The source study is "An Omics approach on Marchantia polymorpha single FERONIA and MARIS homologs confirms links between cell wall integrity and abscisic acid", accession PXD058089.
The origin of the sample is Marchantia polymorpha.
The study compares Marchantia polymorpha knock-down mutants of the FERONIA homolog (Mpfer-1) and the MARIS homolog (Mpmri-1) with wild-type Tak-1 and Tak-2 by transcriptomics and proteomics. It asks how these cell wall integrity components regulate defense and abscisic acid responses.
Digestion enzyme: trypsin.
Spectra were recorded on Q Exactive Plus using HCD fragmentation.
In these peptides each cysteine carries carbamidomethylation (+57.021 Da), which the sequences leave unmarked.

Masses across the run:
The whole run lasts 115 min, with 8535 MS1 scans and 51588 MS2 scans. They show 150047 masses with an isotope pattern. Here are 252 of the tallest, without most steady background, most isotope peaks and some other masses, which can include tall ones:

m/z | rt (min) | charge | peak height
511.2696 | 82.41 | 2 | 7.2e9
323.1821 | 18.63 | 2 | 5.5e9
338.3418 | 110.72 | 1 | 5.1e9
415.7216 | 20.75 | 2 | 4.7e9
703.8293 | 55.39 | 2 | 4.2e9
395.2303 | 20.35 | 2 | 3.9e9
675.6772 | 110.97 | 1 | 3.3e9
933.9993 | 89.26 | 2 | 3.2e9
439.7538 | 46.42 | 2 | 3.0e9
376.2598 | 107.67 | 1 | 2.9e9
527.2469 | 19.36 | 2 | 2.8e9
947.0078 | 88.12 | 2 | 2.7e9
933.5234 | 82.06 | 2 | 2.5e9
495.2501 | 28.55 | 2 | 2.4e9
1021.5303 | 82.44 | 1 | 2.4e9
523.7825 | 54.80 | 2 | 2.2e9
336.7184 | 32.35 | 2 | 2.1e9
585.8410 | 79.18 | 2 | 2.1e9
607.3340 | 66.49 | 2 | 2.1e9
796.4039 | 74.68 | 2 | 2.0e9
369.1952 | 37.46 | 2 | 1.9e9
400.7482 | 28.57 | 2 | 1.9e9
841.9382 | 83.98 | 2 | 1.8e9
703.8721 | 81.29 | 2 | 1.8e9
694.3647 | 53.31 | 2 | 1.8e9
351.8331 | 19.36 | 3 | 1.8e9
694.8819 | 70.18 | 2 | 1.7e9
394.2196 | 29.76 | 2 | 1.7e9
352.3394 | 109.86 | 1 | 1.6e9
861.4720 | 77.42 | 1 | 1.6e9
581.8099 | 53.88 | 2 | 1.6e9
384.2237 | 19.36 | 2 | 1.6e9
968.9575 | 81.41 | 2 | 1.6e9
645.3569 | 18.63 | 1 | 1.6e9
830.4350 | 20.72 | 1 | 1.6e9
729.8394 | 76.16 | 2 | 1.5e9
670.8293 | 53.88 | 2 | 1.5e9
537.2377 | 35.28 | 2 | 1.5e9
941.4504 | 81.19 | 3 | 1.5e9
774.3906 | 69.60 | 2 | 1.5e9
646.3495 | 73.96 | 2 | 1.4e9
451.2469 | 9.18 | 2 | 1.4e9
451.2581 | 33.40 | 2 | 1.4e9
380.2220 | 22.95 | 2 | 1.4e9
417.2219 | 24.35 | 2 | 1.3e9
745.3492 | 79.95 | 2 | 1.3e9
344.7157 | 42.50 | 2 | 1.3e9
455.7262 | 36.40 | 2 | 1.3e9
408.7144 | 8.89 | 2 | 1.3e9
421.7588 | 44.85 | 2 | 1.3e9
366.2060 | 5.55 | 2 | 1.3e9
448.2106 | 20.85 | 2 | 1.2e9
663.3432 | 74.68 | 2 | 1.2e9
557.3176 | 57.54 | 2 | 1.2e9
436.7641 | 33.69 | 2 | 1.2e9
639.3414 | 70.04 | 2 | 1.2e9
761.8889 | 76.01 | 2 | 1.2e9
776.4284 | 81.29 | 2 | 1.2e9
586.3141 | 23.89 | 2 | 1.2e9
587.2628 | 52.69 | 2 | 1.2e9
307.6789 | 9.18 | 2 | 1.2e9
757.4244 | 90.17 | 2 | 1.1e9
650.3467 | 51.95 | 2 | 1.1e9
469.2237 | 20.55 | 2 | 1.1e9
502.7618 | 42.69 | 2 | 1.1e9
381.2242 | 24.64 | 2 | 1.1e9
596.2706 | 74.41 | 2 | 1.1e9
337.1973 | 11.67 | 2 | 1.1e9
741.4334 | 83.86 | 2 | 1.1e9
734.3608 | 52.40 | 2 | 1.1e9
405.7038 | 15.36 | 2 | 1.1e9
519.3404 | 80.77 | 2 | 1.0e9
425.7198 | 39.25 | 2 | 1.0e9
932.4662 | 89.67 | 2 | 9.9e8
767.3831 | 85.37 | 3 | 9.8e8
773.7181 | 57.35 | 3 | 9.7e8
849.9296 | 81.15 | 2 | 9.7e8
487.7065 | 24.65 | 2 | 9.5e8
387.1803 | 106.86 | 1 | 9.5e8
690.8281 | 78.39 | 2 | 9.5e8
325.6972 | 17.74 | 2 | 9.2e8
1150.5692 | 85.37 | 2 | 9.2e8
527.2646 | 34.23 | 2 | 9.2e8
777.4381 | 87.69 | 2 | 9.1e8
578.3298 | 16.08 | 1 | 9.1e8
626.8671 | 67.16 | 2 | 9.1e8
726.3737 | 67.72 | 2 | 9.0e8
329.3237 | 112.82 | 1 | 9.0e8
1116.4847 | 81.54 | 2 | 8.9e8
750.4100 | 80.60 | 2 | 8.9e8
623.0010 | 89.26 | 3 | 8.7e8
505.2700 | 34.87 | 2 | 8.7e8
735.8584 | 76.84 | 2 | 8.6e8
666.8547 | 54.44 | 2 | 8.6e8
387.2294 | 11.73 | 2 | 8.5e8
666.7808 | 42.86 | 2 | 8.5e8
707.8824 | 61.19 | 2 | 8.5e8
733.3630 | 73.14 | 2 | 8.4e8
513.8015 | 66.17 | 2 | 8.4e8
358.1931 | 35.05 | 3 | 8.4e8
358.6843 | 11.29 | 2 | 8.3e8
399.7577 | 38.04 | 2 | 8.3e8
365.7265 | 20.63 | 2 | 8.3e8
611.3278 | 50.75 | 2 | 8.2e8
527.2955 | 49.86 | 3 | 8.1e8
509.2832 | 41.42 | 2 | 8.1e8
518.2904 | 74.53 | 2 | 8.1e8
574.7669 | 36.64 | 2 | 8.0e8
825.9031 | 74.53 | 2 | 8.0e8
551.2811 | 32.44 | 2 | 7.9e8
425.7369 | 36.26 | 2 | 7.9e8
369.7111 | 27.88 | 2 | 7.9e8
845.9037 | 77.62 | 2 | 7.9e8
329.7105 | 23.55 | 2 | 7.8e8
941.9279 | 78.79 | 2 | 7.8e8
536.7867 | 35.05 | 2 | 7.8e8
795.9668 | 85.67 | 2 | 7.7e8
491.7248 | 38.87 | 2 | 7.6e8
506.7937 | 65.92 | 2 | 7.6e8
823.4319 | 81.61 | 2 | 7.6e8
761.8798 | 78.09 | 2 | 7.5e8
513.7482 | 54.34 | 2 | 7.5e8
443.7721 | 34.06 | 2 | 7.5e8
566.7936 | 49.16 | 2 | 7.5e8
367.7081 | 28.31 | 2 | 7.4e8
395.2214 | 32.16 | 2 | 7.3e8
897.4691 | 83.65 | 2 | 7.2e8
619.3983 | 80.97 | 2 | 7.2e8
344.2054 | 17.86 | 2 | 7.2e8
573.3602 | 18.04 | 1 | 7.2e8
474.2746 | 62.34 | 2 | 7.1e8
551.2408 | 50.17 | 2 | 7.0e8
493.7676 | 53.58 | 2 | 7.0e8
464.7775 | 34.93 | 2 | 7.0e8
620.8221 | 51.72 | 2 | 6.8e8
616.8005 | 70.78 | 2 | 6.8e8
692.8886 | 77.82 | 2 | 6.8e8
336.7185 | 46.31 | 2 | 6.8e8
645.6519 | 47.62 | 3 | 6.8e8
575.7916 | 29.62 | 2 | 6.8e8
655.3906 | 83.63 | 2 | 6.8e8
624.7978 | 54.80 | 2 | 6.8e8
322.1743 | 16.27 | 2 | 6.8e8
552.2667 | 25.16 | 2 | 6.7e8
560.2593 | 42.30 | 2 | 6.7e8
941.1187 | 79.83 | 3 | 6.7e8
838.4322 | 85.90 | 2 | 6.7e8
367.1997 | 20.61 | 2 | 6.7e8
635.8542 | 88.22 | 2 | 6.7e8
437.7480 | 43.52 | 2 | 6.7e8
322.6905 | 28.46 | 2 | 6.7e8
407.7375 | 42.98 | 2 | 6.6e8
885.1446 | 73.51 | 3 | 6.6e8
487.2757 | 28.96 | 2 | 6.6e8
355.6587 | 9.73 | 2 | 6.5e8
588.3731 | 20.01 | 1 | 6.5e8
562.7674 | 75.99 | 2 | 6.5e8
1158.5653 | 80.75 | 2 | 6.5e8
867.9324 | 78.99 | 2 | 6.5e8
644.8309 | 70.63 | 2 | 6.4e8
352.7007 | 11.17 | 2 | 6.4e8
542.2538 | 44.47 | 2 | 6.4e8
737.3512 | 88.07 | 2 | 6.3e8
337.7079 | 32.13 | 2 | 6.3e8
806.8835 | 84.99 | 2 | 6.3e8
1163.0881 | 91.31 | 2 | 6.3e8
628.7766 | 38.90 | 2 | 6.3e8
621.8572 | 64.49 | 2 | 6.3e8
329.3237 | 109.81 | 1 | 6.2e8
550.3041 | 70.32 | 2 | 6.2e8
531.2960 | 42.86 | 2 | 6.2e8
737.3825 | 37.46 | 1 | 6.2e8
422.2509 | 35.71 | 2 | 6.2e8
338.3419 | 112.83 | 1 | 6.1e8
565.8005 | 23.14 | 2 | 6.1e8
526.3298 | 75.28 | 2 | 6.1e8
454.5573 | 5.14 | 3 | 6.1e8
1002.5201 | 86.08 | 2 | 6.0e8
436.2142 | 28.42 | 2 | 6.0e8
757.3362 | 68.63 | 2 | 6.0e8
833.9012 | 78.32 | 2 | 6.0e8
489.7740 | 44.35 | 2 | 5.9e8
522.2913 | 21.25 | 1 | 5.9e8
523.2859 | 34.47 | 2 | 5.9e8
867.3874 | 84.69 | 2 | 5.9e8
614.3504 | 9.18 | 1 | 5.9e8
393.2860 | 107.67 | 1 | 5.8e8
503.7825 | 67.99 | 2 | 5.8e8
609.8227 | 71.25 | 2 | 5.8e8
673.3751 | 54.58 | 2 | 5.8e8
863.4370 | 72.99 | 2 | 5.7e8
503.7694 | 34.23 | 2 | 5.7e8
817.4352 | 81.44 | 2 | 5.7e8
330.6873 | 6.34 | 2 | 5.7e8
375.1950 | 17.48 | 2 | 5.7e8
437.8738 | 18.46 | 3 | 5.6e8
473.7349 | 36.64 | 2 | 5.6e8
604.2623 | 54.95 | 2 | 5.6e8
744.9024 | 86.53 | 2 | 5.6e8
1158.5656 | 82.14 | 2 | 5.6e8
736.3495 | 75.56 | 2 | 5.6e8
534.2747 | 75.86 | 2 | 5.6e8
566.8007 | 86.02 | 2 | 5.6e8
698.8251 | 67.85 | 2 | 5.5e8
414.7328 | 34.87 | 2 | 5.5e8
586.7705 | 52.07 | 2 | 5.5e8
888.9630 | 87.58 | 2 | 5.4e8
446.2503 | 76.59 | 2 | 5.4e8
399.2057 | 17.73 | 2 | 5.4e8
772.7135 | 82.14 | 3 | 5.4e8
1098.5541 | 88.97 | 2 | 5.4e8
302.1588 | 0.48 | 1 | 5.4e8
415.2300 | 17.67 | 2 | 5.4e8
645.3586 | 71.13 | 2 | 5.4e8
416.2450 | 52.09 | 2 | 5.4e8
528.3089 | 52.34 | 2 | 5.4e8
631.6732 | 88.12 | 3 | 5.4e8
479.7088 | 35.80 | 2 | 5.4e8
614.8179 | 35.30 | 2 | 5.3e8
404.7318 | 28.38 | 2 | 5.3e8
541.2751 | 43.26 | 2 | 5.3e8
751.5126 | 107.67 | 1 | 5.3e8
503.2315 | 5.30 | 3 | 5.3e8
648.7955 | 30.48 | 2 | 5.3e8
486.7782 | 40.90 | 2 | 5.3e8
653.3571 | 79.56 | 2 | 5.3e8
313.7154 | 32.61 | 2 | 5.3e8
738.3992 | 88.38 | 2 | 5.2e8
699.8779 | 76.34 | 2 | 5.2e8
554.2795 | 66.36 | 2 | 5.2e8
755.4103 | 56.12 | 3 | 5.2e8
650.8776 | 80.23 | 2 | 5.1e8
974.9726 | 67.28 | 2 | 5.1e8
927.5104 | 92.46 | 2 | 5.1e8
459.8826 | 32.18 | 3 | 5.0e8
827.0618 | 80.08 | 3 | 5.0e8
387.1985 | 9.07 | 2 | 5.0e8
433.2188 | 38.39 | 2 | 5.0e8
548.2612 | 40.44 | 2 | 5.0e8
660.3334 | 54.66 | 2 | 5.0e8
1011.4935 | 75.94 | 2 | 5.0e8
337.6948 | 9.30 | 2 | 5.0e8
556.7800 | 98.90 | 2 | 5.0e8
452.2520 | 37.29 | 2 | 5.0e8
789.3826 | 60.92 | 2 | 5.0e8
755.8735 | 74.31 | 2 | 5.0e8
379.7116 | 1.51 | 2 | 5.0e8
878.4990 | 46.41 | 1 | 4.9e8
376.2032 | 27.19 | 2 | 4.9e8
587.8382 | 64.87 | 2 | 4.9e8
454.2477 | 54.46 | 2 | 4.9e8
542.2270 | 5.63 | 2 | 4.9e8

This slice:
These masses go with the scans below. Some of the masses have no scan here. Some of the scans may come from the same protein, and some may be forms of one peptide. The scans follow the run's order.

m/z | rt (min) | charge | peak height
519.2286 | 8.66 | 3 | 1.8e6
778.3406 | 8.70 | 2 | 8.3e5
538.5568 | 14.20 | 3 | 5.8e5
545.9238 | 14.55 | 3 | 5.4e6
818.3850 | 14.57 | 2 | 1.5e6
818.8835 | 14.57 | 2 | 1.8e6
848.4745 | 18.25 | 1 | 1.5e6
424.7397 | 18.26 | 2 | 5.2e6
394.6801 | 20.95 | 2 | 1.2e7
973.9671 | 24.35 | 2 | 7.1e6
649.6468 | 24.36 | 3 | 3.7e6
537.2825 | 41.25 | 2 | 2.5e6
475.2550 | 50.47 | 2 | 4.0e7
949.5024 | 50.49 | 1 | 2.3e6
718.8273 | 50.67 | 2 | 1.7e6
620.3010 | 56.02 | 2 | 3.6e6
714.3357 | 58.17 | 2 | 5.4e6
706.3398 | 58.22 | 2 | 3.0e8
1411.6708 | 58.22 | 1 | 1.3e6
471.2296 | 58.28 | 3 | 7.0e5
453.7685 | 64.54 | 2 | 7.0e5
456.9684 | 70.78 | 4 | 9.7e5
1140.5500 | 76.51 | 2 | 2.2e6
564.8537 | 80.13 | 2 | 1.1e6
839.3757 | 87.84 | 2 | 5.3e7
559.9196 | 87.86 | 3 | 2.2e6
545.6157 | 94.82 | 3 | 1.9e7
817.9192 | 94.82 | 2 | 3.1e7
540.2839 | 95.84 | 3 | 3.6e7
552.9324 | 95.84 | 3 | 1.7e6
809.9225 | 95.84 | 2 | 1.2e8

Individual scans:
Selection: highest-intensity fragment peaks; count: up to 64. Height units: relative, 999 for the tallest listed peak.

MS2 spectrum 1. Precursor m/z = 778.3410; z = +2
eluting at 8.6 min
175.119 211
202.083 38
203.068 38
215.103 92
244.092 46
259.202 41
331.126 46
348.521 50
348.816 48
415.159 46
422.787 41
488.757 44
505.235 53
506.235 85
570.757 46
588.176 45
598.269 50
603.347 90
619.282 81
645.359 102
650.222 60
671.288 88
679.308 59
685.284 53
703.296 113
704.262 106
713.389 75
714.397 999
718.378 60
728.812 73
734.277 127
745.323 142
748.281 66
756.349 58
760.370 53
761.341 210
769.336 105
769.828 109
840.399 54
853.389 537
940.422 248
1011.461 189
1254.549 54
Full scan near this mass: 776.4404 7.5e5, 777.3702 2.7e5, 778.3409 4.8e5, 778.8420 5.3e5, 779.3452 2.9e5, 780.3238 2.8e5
ID: VDSNEASPHNSNER [99%]
Peak annotations: y(1) 175.119, y(4) 505.235, y(5) 619.282, y(6) 756.349, y(7) 853.389, y(8) 940.422, y(9) 1011.461, y(9) 2+ 506.235, y(10) 2+ 570.757, y(11) 1254.549, y(12) 2+ 671.288, y(13) 2+ 728.812, b(2) 215.103, b(7) 703.296, b(7)-H2O 685.284, precursor-H2O 2+ 769.336, precursor-NH3 2+ 769.828, int SN 202.083, int DS 203.068, int NE 244.092, int SNE 331.126

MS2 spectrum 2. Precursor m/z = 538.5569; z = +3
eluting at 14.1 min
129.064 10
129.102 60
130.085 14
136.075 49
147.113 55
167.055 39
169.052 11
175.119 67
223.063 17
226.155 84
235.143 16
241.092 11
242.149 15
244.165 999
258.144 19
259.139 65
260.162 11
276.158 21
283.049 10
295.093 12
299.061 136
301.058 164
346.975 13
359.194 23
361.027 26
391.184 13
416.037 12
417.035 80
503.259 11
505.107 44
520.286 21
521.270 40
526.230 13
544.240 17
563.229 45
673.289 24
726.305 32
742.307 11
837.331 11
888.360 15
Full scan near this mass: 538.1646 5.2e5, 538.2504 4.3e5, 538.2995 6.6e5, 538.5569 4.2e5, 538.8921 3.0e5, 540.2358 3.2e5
ID: EREEESQYGDDEK [90%]
Peak annotations: y(1) 147.113, y(2) 276.158, y(3) 391.184, y(5) 563.229, y(6) 726.305, b(4) 544.240, b(5) 673.289, b(7) 888.360, b(8) 2+ 526.230, y(1)-H2O 129.102, y(1)-NH3 130.085, y(2)-H2O 258.144, y(7)-NH3 837.331, b(6)-H2O 742.307, Y immonium 136.075

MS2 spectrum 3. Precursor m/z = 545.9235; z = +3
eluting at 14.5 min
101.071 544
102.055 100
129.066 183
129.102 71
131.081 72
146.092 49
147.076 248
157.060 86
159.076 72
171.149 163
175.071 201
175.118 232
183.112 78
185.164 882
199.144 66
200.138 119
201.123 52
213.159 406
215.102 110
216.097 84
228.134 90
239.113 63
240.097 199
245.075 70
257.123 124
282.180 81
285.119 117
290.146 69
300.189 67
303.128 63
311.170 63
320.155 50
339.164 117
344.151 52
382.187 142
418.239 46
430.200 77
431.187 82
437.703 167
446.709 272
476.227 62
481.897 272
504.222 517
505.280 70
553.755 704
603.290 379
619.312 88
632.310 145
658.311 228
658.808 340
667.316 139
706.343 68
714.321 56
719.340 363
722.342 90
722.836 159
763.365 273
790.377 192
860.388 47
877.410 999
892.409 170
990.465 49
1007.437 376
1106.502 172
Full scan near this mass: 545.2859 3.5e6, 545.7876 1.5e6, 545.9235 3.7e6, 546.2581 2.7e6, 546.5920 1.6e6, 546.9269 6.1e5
ID: SSQQVVDEGSNSKDR [99%]
Peak annotations: y(1) 175.118, y(2) 290.146, y(3) 418.239, y(5) 619.312, y(6) 706.343, y(7) 763.365, y(7) 2+ 382.187, y(8) 892.409, y(8) 2+ 446.709, y(9) 1007.437, y(9) 2+ 504.222, y(10) 1106.502, y(10) 2+ 553.755, y(11) 2+ 603.290, y(12) 2+ 667.316, b(2) 175.071, b(3) 303.128, b(4) 431.187, y(8)-H2O 2+ 437.703, y(12)-H2O 2+ 658.311, y(12)-NH3 2+ 658.808, y(13)-H2O 2+ 722.342, y(13)-NH3 2+ 722.836, b(2)-H2O 157.060, b(3)-H2O 285.119, a(2) 147.076, int VV-CO 171.149, int VV 199.144, int QV-CO 200.138, int VD 215.102, int SQ 216.097, int QV 228.134, int DE 245.075, int QQ 257.123, Q immonium 101.071, E immonium 102.055
Probable co-eluting peptide: VLSASSNQGAR, 2+, precursor 545.29. Ions: b(2) 213.159, b(3) 300.189, y(6) 632.310, y(7) 719.340, y(8) 790.377, y(9) 877.410

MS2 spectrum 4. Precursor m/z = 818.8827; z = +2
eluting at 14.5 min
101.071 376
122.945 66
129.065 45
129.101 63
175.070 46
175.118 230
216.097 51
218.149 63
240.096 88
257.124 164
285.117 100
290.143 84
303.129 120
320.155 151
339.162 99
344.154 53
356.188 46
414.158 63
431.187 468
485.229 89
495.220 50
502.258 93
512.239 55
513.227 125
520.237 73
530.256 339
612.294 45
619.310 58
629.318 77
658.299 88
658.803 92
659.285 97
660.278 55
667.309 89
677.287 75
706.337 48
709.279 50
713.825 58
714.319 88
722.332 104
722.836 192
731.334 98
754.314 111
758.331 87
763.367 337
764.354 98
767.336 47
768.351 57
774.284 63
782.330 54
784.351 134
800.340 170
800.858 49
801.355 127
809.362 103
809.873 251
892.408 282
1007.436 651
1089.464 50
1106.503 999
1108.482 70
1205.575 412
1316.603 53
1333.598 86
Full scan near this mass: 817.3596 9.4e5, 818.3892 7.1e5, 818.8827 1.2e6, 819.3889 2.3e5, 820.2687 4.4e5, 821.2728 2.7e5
ID: SSQQVVDEGSNSKDR with an M+1 precursor [99%]
Peak annotations: y(1) 175.118, y(2) 290.143, y(5) 619.310, y(6) 706.337, y(7) 763.367, y(8) 892.408, y(9) 1007.436, y(10) 1106.503, y(11) 1205.575, y(12) 2+ 667.309, b(2) 175.070, b(3) 303.129, b(4) 431.187, b(5) 530.256, b(6) 629.318, b(14) 2+ 731.334, y(9)-H2O 2+ 495.220, y(10)-NH3 1089.464, y(12)-NH3 1316.603, y(12)-NH3 2+ 658.803, y(13)-NH3 2+ 722.836, b(3)-H2O 285.117, b(4)-NH3 414.158, b(5)-H2O 512.239, b(5)-NH3 513.227, b(6)-NH3 612.294, a(5) 502.258, precursor-H2O 2+ 809.362, precursor-NH3 2+ 809.873, int SQ 216.097, int QQ 257.124, int SQQ 344.154, Q immonium 101.071

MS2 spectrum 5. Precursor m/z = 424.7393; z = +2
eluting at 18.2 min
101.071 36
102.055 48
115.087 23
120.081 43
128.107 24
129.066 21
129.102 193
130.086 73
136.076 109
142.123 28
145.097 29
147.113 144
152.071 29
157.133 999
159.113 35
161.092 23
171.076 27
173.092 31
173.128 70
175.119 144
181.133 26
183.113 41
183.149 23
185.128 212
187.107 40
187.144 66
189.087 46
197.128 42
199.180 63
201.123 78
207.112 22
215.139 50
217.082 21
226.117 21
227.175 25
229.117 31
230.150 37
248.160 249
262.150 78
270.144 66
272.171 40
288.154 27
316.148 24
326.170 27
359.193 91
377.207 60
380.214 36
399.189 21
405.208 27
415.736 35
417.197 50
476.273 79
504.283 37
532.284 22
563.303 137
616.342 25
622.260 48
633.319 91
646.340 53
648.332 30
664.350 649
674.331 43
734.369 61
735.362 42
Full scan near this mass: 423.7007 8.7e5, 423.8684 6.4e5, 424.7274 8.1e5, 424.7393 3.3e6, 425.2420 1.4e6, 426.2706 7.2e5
ID: AITSVETK [99%]
Peak annotations: y(1) 147.113, y(2) 248.160, y(4) 476.273, y(5) 563.303, y(6) 664.350, b(2) 185.128, y(1)-H2O 129.102, y(1)-NH3 130.086, y(2)-H2O 230.150, y(3)-H2O 359.193, y(6)-H2O 646.340, y(7)-H2O 2+ 380.214, a(2) 157.133, precursor-H2O 2+ 415.736, int SV-CO 159.113, int TS-CO 161.092, int TS-H2O 171.076, int SV 187.107, int IT-CO 187.144, int TS 189.087, int IT-H2O 197.128, int VE-CO 201.123, int IT 215.139, int VE 229.117, int TSV-H2O 270.144, int TSV 288.154, int SVE 316.148, int TSVE 417.197, E immonium 102.055

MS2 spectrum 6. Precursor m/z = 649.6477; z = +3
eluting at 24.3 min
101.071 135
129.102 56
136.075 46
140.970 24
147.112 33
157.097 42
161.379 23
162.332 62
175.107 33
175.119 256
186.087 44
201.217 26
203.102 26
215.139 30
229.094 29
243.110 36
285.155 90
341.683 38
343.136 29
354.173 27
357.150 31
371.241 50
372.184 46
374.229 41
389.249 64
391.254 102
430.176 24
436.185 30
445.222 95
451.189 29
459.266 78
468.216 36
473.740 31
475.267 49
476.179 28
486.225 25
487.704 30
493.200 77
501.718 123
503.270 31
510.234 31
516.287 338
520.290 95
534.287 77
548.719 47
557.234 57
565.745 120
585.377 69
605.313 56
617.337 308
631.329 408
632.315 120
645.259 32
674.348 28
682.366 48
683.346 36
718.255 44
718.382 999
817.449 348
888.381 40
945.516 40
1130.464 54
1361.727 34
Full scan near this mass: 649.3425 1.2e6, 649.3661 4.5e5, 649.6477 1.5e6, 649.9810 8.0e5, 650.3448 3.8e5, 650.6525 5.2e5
ID: VGQSNSSNNNQVTTGGQVR [99%]
Peak annotations: y(1) 175.119, y(4) 459.266, y(5) 516.287, y(6) 617.337, y(7) 718.382, y(8) 817.449, y(9) 945.516, b(2) 157.097, b(3) 285.155, b(4) 372.184, b(5) 486.225, b(9) 888.381, b(11) 1130.464, b(4)-H2O 354.173, b(5)-H2O 468.216, a(2) 129.102, int TT-CO 175.107, int GQ 186.087, int TT 203.102, int NN 229.094, int NQ 243.110, int NNN 343.136, int NNQ 357.150, Q immonium 101.071

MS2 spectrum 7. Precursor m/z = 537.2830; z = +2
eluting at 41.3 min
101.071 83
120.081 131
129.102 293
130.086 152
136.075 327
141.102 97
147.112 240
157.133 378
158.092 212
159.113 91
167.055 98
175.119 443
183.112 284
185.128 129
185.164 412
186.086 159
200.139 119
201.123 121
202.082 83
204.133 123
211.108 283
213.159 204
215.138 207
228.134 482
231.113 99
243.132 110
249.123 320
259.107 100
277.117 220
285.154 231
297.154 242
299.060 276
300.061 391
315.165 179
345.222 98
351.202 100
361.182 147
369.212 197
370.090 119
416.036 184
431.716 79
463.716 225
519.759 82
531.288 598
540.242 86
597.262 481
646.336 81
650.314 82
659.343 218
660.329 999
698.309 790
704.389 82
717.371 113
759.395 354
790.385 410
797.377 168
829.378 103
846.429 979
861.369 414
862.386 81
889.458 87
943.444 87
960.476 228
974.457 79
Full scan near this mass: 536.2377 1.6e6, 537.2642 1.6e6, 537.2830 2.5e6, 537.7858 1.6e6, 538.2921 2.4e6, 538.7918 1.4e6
ID: LNSVEGLGER [99%]
Peak annotations: y(1) 175.119, y(3) 361.182, y(5) 531.288, y(6) 660.329, y(7) 759.395, y(8) 846.429, y(9) 960.476, b(2) 228.134, b(3) 315.165, y(1)-NH3 158.092, y(9)-NH3 943.444, b(2)-NH3 211.108, b(3)-H2O 297.154, a(2) 200.139

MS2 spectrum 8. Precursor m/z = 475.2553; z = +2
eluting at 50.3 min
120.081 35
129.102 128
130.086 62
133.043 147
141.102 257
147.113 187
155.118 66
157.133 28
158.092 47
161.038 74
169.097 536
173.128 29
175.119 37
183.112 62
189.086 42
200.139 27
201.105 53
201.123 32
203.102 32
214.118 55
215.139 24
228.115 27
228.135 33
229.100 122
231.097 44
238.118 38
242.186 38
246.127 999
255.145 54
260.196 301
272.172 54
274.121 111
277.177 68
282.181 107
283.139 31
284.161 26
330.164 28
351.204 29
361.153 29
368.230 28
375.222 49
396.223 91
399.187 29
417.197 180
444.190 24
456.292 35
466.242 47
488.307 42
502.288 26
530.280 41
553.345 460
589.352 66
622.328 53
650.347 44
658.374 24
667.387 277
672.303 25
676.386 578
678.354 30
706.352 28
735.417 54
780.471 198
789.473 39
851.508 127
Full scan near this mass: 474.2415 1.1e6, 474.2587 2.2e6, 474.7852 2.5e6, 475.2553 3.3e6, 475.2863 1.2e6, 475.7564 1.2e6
ID: CISTLDIK [99%]
Peak annotations: y(1) 147.113, y(2) 260.196, y(3) 375.222, y(4) 488.307, y(5) 589.352, y(6) 676.386, y(7) 789.473, b(2) 274.121, b(3) 361.153, y(1)-H2O 129.102, y(1)-NH3 130.086, y(2)-H2O 242.186, y(6)-H2O 658.374, b(4)-H2O 444.190, b(6)-H2O 672.303, a(1) 133.043, a(2) 246.127, int IS-CO 173.128, int IS-H2O 183.112, int ST 189.086, int IS 201.123, int TL 215.139, int TLD 330.164, int STLD 417.197

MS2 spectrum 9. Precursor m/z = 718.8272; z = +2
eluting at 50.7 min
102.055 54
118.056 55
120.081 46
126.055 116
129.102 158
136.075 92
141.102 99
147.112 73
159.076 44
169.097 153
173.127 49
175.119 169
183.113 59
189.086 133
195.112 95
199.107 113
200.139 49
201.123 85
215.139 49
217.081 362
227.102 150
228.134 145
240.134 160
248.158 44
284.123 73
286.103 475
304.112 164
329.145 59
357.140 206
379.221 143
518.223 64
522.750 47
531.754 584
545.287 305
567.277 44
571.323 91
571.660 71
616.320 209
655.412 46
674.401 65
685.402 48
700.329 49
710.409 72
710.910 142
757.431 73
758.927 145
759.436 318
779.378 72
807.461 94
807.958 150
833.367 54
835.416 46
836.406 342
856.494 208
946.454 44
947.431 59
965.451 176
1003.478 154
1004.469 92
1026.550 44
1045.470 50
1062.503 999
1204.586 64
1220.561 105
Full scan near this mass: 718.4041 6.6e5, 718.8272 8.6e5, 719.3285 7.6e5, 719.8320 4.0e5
ID: SESAPEGYAPLCR [99%]
Peak annotations: y(1) 175.119, y(4) 545.287, y(5) 616.320, y(6) 779.378, y(7) 836.406, y(8) 965.451, y(9) 1062.503, y(9) 2+ 531.754, y(10) 2+ 567.277, y(11) 1220.561, b(2) 217.081, b(3) 304.112, y(8)-H2O 947.431, y(9)-NH3 1045.470, y(9)-H2O 2+ 522.750, b(3)-H2O 286.103, b(4)-H2O 357.140, a(2) 189.086, int AP-CO 141.102, int SA 159.076, int AP 169.097, int PE-CO 199.107, int PE 227.102, int PEG 284.123, int PEGYA 518.223, E immonium 102.055, Y immonium 136.075

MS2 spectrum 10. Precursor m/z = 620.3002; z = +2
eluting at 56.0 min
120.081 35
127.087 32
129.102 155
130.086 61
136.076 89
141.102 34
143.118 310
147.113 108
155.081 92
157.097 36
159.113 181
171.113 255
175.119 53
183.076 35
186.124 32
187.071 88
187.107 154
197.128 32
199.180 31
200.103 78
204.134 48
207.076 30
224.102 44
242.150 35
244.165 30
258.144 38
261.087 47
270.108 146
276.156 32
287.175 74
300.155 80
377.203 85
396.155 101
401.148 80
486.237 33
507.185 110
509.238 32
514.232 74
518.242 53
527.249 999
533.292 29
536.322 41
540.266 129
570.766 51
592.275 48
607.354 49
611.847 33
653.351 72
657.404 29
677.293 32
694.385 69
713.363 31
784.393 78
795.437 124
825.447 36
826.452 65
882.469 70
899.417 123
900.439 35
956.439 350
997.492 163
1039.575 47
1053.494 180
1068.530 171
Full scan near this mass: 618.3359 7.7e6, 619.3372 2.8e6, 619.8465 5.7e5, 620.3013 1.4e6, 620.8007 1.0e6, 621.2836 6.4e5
ID: VSPGDMIYTEK [99%]
Peak annotations: y(1) 147.113, y(2) 276.156, y(3) 377.203, y(4) 540.266, y(5) 653.351, y(6) 784.393, y(7) 899.417, y(8) 956.439, y(9) 1053.494, y(9) 2+ 527.249, y(10) 2+ 570.766, b(2) 187.107, y(1)-H2O 129.102, y(1)-NH3 130.086, y(2)-H2O 258.144, y(9)-H2O 2+ 518.242, a(2) 159.113, int PG-CO 127.087, int PG 155.081, int PGD 270.108, int PGDM 401.148, int PGDMI 514.232, int PGDMIY 677.293, Y immonium 136.076

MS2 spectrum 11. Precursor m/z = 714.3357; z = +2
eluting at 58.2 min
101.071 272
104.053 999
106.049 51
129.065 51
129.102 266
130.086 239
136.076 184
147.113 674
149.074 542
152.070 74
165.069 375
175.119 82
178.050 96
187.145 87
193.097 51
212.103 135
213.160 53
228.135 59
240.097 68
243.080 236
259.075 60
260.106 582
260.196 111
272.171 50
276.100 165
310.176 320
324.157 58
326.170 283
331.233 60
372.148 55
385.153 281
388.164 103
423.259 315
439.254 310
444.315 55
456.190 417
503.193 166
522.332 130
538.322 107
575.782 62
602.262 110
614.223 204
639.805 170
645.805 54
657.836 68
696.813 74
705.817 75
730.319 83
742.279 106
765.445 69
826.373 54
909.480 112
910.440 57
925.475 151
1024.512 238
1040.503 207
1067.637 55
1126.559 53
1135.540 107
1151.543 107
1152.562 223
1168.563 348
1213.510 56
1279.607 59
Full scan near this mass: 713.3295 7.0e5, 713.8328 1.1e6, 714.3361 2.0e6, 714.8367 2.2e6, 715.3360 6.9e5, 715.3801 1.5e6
ID: M[Oxidation]QQDCNLVLYK [99%]
Peak annotations: y(1) 147.113, y(2) 310.176, y(3) 423.259, y(4) 522.332, y(7) 909.480, y(8) 1024.512, y(9) 1152.562, b(2) 276.100, y(1)-H2O 129.102, y(1)-NH3 130.086, y(9)-NH3 1135.540, b(2)-CH4SO 212.103, b(2)-NH3 259.075, precursor-NH3 2+ 705.817, int QQD 372.148, int CNL 388.164, int DCNL 503.193, Q immonium 101.071, M immonium 104.053, Y immonium 136.076

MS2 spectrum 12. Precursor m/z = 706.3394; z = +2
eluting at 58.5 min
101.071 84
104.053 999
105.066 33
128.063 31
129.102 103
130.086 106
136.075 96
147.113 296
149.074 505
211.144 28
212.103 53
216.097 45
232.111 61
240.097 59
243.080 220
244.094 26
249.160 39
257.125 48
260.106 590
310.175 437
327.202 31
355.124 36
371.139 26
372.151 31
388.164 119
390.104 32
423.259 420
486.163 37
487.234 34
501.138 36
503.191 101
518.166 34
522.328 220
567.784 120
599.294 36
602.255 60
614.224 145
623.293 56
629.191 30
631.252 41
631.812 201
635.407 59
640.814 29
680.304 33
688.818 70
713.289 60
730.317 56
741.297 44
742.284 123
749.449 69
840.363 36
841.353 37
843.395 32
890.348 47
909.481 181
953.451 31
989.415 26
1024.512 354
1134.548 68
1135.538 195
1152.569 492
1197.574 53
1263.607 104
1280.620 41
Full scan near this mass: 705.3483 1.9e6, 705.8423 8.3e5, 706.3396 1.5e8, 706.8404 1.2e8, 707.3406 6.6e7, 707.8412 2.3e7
Relative to scan 11, the neutral mass is about 15.99 Da lighter. Recurring here: scan 11's y(1), y(2), y(3), y(4), y(7), y(8) and y(9). Shifted by that mass: that scan's b(2) to 260.106.
ID: MQQDCNLVLYK [99%]
Peak annotations: y(1) 147.113, y(2) 310.175, y(3) 423.259, y(4) 522.328, y(5) 635.407, y(6) 749.449, y(7) 909.481, y(8) 1024.512, y(9) 1152.569, y(10) 1280.620, y(10) 2+ 640.814, b(2) 260.106, b(3) 388.164, b(4) 503.191, b(7) 890.348, b(8) 989.415, y(1)-H2O 129.102, y(1)-NH3 130.086, y(9)-NH3 1135.538, y(9)-H2O 2+ 567.784, y(10)-NH3 1263.607, y(10)-H2O 2+ 631.812, b(2)-NH3 243.080, b(3)-NH3 371.139, b(4)-NH3 486.163, a(2) 232.111, int QD-CO 216.097, int QD 244.094, int QQ 257.125, int NLV 327.202, int QQD 372.151, int DCN 390.104, int CNLV 487.234, int QDCN 518.166, Q immonium 101.071, M immonium 104.053, Y immonium 136.075

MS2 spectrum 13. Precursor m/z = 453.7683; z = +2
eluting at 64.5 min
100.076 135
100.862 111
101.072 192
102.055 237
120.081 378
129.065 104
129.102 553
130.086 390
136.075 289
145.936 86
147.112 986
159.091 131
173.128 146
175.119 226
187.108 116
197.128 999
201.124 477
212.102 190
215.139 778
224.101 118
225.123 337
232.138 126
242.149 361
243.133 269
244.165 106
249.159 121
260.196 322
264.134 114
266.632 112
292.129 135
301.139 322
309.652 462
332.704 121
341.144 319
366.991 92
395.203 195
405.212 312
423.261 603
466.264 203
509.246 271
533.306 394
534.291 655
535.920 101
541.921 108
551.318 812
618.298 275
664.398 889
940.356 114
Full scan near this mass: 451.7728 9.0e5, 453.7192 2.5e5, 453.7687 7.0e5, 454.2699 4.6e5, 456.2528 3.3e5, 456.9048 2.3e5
ID: ELIQYLK [98%]
Peak annotations: y(1) 147.112, y(2) 260.196, y(3) 423.261, y(4) 551.318, y(5) 664.398, y(5) 2+ 332.704, b(2) 243.133, y(1)-H2O 129.102, y(1)-NH3 130.086, y(4)-H2O 533.306, y(4)-NH3 534.291, b(2)-H2O 225.123, b(4)-H2O 466.264, a(1) 102.055, a(2) 215.139, int IQ 242.149, int QY-CO 264.134, int QY 292.129, int IQY 405.212, Q immonium 101.072, Y immonium 136.075

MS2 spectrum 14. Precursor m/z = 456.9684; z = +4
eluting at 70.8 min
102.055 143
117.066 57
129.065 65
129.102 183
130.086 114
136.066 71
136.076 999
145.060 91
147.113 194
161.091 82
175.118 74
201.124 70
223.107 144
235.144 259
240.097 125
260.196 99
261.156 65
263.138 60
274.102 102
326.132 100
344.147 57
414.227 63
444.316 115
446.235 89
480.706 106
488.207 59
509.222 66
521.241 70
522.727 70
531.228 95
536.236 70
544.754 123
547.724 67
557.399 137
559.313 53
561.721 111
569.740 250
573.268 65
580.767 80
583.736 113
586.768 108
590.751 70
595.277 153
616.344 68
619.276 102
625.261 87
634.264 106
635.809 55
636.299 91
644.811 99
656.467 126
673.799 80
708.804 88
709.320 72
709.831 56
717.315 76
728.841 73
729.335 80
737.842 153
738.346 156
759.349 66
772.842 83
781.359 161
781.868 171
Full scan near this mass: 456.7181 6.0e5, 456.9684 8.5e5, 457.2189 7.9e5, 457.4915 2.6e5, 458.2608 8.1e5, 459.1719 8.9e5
ID: unknown

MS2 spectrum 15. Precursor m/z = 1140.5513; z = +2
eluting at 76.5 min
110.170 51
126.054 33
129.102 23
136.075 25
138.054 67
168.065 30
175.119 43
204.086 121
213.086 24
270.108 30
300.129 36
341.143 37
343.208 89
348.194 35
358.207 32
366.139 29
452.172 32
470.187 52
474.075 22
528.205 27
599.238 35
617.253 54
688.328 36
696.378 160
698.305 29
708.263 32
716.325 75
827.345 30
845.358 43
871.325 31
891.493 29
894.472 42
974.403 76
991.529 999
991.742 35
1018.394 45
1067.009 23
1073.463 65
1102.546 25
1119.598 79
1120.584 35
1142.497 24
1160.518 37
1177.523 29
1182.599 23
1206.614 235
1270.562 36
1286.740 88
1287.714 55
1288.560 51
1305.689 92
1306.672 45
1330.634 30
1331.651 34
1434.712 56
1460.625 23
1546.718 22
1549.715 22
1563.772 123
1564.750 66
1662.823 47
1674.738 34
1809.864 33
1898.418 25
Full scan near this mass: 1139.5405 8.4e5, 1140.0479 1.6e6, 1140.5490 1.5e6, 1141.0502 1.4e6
ID: GPDAEFVEEVSQPPTPQQPAR with an M+1 precursor [99%]
Peak annotations: y(1) 175.119, y(3) 343.208, y(6) 696.378, y(8) 894.472, y(9) 991.529, y(10) 1119.598, y(11) 1206.614, y(12) 1305.689, y(13) 1434.712, y(14) 1563.772, y(15) 1662.823, b(3) 270.108, b(4) 341.143, b(5) 470.187, b(6) 617.253, b(7) 716.325, b(8) 845.358, b(9) 974.403, b(10) 1073.463, b(11) 1160.518, b(12) 1288.560, y(10)-NH3 1102.546, b(5)-H2O 452.172, b(6)-H2O 599.238, b(7)-H2O 698.305, b(8)-H2O 827.345, b(11)-H2O 1142.497, b(12)-H2O 1270.562, a(7) 688.328, int PD 213.086

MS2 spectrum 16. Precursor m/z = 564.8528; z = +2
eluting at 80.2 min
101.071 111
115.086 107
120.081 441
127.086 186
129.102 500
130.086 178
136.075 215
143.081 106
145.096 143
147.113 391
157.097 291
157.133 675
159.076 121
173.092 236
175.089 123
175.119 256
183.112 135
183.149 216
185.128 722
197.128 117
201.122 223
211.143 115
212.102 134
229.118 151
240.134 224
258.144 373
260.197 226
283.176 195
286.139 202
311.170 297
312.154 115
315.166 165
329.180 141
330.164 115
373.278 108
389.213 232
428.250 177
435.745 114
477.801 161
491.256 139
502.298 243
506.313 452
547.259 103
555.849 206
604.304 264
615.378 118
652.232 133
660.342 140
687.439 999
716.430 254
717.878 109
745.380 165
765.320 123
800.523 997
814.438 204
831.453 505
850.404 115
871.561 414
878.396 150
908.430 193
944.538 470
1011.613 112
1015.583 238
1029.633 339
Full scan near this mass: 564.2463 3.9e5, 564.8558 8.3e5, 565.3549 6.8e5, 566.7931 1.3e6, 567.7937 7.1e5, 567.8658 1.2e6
ID: VGTAISNLLLK [99%]
Peak annotations: y(1) 147.113, y(2) 260.197, y(3) 373.278, y(6) 687.439, y(7) 800.523, y(8) 871.561, y(10) 1029.633, b(2) 157.097, b(3) 258.144, b(4) 329.180, y(1)-NH3 130.086, y(9)-H2O 2+ 477.801, y(10)-H2O 1011.613, y(10)-H2O 2+ 506.313, b(3)-H2O 240.134, b(4)-H2O 311.170, a(2) 129.102, precursor-H2O 2+ 555.849, int TA-CO 145.096, int AI-CO 157.133, int GT 159.076, int TA 173.092, int IS-H2O 183.112, int AI 185.128, int IS 201.122, int ISN 315.166, int ISNL 428.250

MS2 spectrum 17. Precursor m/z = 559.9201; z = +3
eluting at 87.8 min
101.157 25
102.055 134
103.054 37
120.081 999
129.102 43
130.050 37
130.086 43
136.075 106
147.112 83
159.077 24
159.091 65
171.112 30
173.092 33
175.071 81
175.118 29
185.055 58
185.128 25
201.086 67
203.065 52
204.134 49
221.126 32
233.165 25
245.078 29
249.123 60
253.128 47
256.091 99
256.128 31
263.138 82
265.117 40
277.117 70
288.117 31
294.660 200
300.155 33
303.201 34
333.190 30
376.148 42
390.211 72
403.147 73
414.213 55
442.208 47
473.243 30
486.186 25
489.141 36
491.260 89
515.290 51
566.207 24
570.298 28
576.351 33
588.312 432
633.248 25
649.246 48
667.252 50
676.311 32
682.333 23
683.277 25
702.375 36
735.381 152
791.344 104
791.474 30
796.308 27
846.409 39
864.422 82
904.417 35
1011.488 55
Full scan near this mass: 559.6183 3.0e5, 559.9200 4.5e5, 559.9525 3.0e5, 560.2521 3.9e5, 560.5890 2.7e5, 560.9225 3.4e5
ID: DSAEYTFEFPTGWK [99%]
Peak annotations: y(1) 147.112, y(2) 333.190, y(3) 390.211, y(4) 491.260, y(5) 588.312, y(5) 2+ 294.660, y(6) 735.381, y(7) 864.422, y(8) 1011.488, b(2) 203.065, b(4) 403.147, b(5) 566.207, b(6) 667.252, y(1)-H2O 129.102, y(1)-NH3 130.086, y(4)-H2O 473.243, y(5)-H2O 570.298, y(7)-H2O 846.409, b(2)-H2O 185.055, b(3)-H2O 256.091, b(6)-H2O 649.246, b(7)-H2O 796.308, a(2) 175.071, int SA 159.077, int AE-CO 173.092, int AE 201.086, int TF-CO 221.126, int TF 249.123, int PTG 256.128, int YT 265.117, int FE 277.117, int SAE 288.117, int PTGW 442.208, E immonium 102.055, F immonium 120.081, Y immonium 136.075, W immonium 159.091

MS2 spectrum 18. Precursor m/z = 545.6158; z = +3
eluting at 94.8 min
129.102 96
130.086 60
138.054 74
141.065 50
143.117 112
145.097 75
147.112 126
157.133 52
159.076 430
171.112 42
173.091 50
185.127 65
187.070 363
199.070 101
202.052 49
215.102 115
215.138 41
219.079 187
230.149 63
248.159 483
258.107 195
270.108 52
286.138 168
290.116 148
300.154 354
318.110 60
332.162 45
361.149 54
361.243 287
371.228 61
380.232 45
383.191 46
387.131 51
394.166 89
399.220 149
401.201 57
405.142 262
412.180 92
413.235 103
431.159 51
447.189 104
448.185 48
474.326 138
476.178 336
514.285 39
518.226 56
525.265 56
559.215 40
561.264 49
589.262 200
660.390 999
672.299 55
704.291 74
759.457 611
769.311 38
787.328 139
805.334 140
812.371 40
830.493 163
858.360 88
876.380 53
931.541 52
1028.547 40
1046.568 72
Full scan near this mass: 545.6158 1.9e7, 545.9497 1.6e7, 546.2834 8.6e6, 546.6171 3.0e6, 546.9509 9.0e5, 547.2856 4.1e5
ID: DAAM[Oxidation]ALDTAVDALITK [99%]
Peak annotations: y(1) 147.112, y(2) 248.159, y(3) 361.243, y(4) 474.326, y(6) 660.390, y(7) 759.457, y(7) 2+ 380.232, y(8) 830.493, y(9) 931.541, y(10) 1046.568, b(2) 187.070, b(3) 258.107, b(4) 405.142, b(5) 476.178, b(6) 589.262, b(7) 704.291, b(8) 805.334, b(9) 876.380, y(1)-H2O 129.102, y(1)-NH3 130.086, y(2)-H2O 230.149, y(7)-H2O 2+ 371.228, b(4)-H2O 387.131, b(5)-CH4SO 412.180, b(6)-CH4SO 525.265, b(8)-H2O 787.328, b(9)-CH4SO 812.371, b(9)-H2O 858.360, a(2) 159.076, a(5) 448.185, a(6) 561.264, int AV-CO 143.117, int TA-CO 145.097, int AL-CO 157.133, int AV 171.112, int TA 173.091, int AL 185.127, int VD 215.102, int IT 215.138, int AM[Oxidation] 219.079, int AVD 286.138, int AAM[Oxidation] 290.116, int ALD 300.154, int M[Oxidation]AL 332.162, int AAM[Oxidation]A 361.149, int VDAL 399.220, int ALDT 401.201, int DALI 413.235, int M[Oxidation]ALD 447.189

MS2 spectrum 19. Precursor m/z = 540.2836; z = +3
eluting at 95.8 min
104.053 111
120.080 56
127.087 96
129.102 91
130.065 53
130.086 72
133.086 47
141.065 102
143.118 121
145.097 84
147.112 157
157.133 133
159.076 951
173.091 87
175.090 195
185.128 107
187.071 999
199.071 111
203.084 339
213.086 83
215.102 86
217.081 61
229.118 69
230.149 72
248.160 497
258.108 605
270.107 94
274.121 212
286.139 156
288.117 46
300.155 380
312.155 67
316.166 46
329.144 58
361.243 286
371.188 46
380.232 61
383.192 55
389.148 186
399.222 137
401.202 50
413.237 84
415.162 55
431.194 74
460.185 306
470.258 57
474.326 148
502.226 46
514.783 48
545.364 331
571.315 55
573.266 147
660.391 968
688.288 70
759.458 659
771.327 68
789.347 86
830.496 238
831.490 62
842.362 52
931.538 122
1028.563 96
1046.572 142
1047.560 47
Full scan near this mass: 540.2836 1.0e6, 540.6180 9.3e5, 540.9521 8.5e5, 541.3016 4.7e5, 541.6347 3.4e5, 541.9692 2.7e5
Against scan 18, the neutral mass is about 16.00 Da lighter. Recurring here: scan 18's y(3), y(4), y(6), y(7), y(7) 2+, y(8), y(9) and y(10). Moved by the same mass: scan 18's b(4) to 389.148, b(5) to 460.185, b(6) to 573.266, b(8) to 789.347.
ID: DAAMALDTAVDALITK [99%]
Peak annotations: y(1) 147.112, y(2) 248.160, y(3) 361.243, y(4) 474.326, y(5) 545.364, y(6) 660.391, y(7) 759.458, y(7) 2+ 380.232, y(8) 830.496, y(9) 931.538, y(10) 1046.572, b(2) 187.071, b(3) 258.108, b(4) 389.148, b(5) 460.185, b(6) 573.266, b(8) 789.347, y(1)-H2O 129.102, y(1)-NH3 130.086, y(2)-H2O 230.149, y(10)-H2O 1028.563, y(10)-H2O 2+ 514.783, b(8)-H2O 771.327, b(9)-H2O 842.362, a(2) 159.076, int TA-CO 145.097, int AL-CO 157.133, int TA 173.091, int AM-CO 175.090, int AL 185.128, int DT-H2O 199.071, int AM 203.084, int VD 215.102, int DT 217.081, int LD 229.118, int DTA-H2O 270.107, int AAM 274.121, int AVD 286.139, int DTA 288.117, int ALD 300.155, int MAL 316.166, int VDAL 399.222, int ALDT 401.202, int DALI 413.237, int MALD 431.194, M immonium 104.053

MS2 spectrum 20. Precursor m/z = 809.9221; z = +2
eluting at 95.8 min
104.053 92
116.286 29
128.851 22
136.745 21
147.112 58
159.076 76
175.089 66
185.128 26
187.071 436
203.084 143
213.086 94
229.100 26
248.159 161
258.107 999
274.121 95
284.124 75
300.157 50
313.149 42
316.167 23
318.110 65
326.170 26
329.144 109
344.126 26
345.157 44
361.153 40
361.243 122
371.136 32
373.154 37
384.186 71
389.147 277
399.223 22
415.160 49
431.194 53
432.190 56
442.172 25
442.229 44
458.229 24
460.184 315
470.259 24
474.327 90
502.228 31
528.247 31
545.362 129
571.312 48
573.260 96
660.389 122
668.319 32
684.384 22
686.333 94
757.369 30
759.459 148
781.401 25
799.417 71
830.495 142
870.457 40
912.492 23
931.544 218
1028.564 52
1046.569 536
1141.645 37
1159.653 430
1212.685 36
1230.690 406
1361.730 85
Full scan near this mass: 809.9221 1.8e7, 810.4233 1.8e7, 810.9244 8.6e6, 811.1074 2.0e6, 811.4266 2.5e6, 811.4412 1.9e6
The same neutral mass as scan 19, at another charge and at about the same time. Shared peaks include that scan's y(3), y(4), y(5), y(6), y(7), y(8), y(9) and y(10).
ID: DAAMALDTAVDALITK [99%]
Peak annotations: y(1) 147.112, y(2) 248.159, y(3) 361.243, y(4) 474.327, y(5) 545.362, y(6) 660.389, y(7) 759.459, y(8) 830.495, y(9) 931.544, y(10) 1046.569, y(11) 1159.653, y(12) 1230.690, y(13) 1361.730, b(2) 187.071, b(3) 258.107, b(4) 389.147, b(5) 460.184, y(10)-H2O 1028.564, y(11)-H2O 1141.645, y(12)-H2O 1212.685, b(4)-H2O 371.136, b(5)-H2O 442.172, a(2) 159.076, a(4) 361.153, a(5) 432.190, int AM-CO 175.089, int AL 185.128, int AM 203.084, int AAM 274.121, int ALD 300.157, int MAL 316.167, int AAMA 345.157, int VDAL 399.223, int MALD 431.194, M immonium 104.053

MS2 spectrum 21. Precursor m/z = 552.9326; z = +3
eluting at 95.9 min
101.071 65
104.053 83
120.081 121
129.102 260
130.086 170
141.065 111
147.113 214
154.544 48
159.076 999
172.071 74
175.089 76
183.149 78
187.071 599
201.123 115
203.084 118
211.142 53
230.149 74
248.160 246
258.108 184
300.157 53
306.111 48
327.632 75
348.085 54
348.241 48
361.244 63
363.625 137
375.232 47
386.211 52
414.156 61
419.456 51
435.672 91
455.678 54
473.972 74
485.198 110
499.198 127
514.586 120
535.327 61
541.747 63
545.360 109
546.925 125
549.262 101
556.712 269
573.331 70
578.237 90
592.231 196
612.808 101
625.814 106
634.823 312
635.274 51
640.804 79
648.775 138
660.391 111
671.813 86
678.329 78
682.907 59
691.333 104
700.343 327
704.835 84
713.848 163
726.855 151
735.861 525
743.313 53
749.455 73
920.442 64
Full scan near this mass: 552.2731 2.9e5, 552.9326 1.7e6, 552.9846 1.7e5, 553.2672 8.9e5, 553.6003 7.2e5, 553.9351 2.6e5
Compared with scan 20, the neutral mass is about 37.95 Da heavier. Shared peaks include that scan's b(2), b(3), y(1), y(2), y(3), y(5) and y(6).
ID: DAAMALDTAVDALITK, carrying a calcium ion in place of two protons (+37.947 Da) at an undetermined site [90%]
Peak annotations: y(1) 147.113, y(2) 248.160, y(3) 361.244, y(5) 545.360, y(6) 660.391, y(12) 2+ 634.823, y(13) 2+ 700.343, y(14) 2+ 735.861, y(15) 3+ 514.586, b(2) 187.071, b(3) 258.108, y(1)-H2O 129.102, y(1)-NH3 130.086, y(2)-H2O 230.149, y(12)-H2O 2+ 625.814, y(13)-H2O 2+ 691.333, y(14)-H2O 2+ 726.855, a(2) 159.076, precursor-H2O 3+ 546.925, int AM-CO 175.089, int AM 203.084, int DAL 300.157, M immonium 104.053

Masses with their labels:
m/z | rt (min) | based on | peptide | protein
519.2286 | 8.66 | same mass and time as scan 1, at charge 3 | VDSNEASPHNSNER | non-specific serine/threonine protein kinase (A0A2R6WL05)
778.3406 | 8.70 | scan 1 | VDSNEASPHNSNER | non-specific serine/threonine protein kinase (A0A2R6WL05)
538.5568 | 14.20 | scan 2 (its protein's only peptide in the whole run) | EREEESQYGDDEK | Uncharacterized protein (A0A176W730) (rests on one peptide)
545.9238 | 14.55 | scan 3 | SSQQVVDEGSNSKDR | non-specific serine/threonine protein kinase (A0A2R6WL05)
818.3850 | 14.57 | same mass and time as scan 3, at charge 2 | SSQQVVDEGSNSKDR | non-specific serine/threonine protein kinase (A0A2R6WL05)
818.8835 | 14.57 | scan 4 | SSQQVVDEGSNSKDR with an M+1 precursor | non-specific serine/threonine protein kinase (A0A2R6WL05)
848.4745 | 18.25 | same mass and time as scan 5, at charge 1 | AITSVETK | Uncharacterized protein (A0AAF6B2I9)
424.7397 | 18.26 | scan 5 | AITSVETK | Uncharacterized protein (A0AAF6B2I9)
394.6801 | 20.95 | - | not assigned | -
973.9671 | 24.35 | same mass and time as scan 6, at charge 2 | VGQSNSSNNNQVTTGGQVR | non-specific serine/threonine protein kinase (A0A2R6WL05)
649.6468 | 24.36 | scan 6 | VGQSNSSNNNQVTTGGQVR | non-specific serine/threonine protein kinase (A0A2R6WL05)
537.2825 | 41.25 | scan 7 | LNSVEGLGER | non-specific serine/threonine protein kinase (A0A2R6WL05)
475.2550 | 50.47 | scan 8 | CISTLDIK | Uncharacterized protein (A0AAF6B2I9)
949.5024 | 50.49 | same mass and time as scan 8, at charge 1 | CISTLDIK | Uncharacterized protein (A0AAF6B2I9)
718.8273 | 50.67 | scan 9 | SESAPEGYAPLCR | serine C-palmitoyltransferase (A0AAF6AXY5)
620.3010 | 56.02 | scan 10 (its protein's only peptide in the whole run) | VSPGDMIYTEK | Large ribosomal subunit protein bL21m (A0A176W7F7) (rests on one peptide)
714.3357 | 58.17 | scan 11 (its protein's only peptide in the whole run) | M[Oxidation]QQDCNLVLYK | Bulb-type lectin domain-containing protein (A0A176VMV8) (rests on one peptide)
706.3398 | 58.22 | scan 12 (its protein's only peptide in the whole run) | MQQDCNLVLYK | Bulb-type lectin domain-containing protein (A0A176VMV8) (rests on one peptide)
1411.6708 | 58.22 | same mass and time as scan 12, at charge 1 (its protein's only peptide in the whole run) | MQQDCNLVLYK | Bulb-type lectin domain-containing protein (A0A176VMV8) (rests on one peptide)
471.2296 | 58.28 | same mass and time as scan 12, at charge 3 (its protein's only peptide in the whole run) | MQQDCNLVLYK | Bulb-type lectin domain-containing protein (A0A176VMV8) (rests on one peptide)
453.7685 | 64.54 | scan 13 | ELIQYLK | serine C-palmitoyltransferase (A0AAF6AXY5)
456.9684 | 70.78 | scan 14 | not assigned | -
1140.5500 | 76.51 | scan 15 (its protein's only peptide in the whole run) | GPDAEFVEEVSQPPTPQQPAR with an M+1 precursor | Signal recognition particle 9 kDa protein (A0A2R6X1M6) (rests on one peptide)
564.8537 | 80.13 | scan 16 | VGTAISNLLLK | Uncharacterized protein (A0AAF6B2I9)
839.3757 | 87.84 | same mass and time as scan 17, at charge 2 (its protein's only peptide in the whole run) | DSAEYTFEFPTGWK | PsbP C-terminal domain-containing protein (A0A176VY28) (rests on one peptide)
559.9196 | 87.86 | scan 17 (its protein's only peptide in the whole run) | DSAEYTFEFPTGWK | PsbP C-terminal domain-containing protein (A0A176VY28) (rests on one peptide)
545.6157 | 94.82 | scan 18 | DAAM[Oxidation]ALDTAVDALITK | Uncharacterized protein (A0AAF6B2I9)
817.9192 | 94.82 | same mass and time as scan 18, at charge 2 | DAAM[Oxidation]ALDTAVDALITK | Uncharacterized protein (A0AAF6B2I9)
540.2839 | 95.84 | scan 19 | DAAMALDTAVDALITK | Uncharacterized protein (A0AAF6B2I9)
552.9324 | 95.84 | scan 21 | DAAMALDTAVDALITK, carrying a calcium ion in place of two protons (+37.947 Da) at an undetermined site | Uncharacterized protein (A0AAF6B2I9)
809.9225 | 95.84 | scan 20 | DAAMALDTAVDALITK | Uncharacterized protein (A0AAF6B2I9)

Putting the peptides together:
- Scans 1, 3, 4, 6 and 7: 4 peptides of non-specific serine/threonine protein kinase (MARPO_0079s0050, A0A2R6WL05). These scans cover residues 87-105, 623-637, 641-650 and 746-759 of its 1180 residues.
- Scans 5, 8, 16, 18, 19, 20 and 21: 4 peptides of Uncharacterized protein (Mp_3g19350, A0AAF6B2I9). These scans cover residues 2753-2760, 2845-2860, 2893-2903 and 3007-3014 of its 3118 residues.
- Scans 9 and 13: 2 peptides of serine C-palmitoyltransferase (Mp_3g06230, A0AAF6AXY5). These scans cover residues 36-48 and 324-330 of its 486 residues.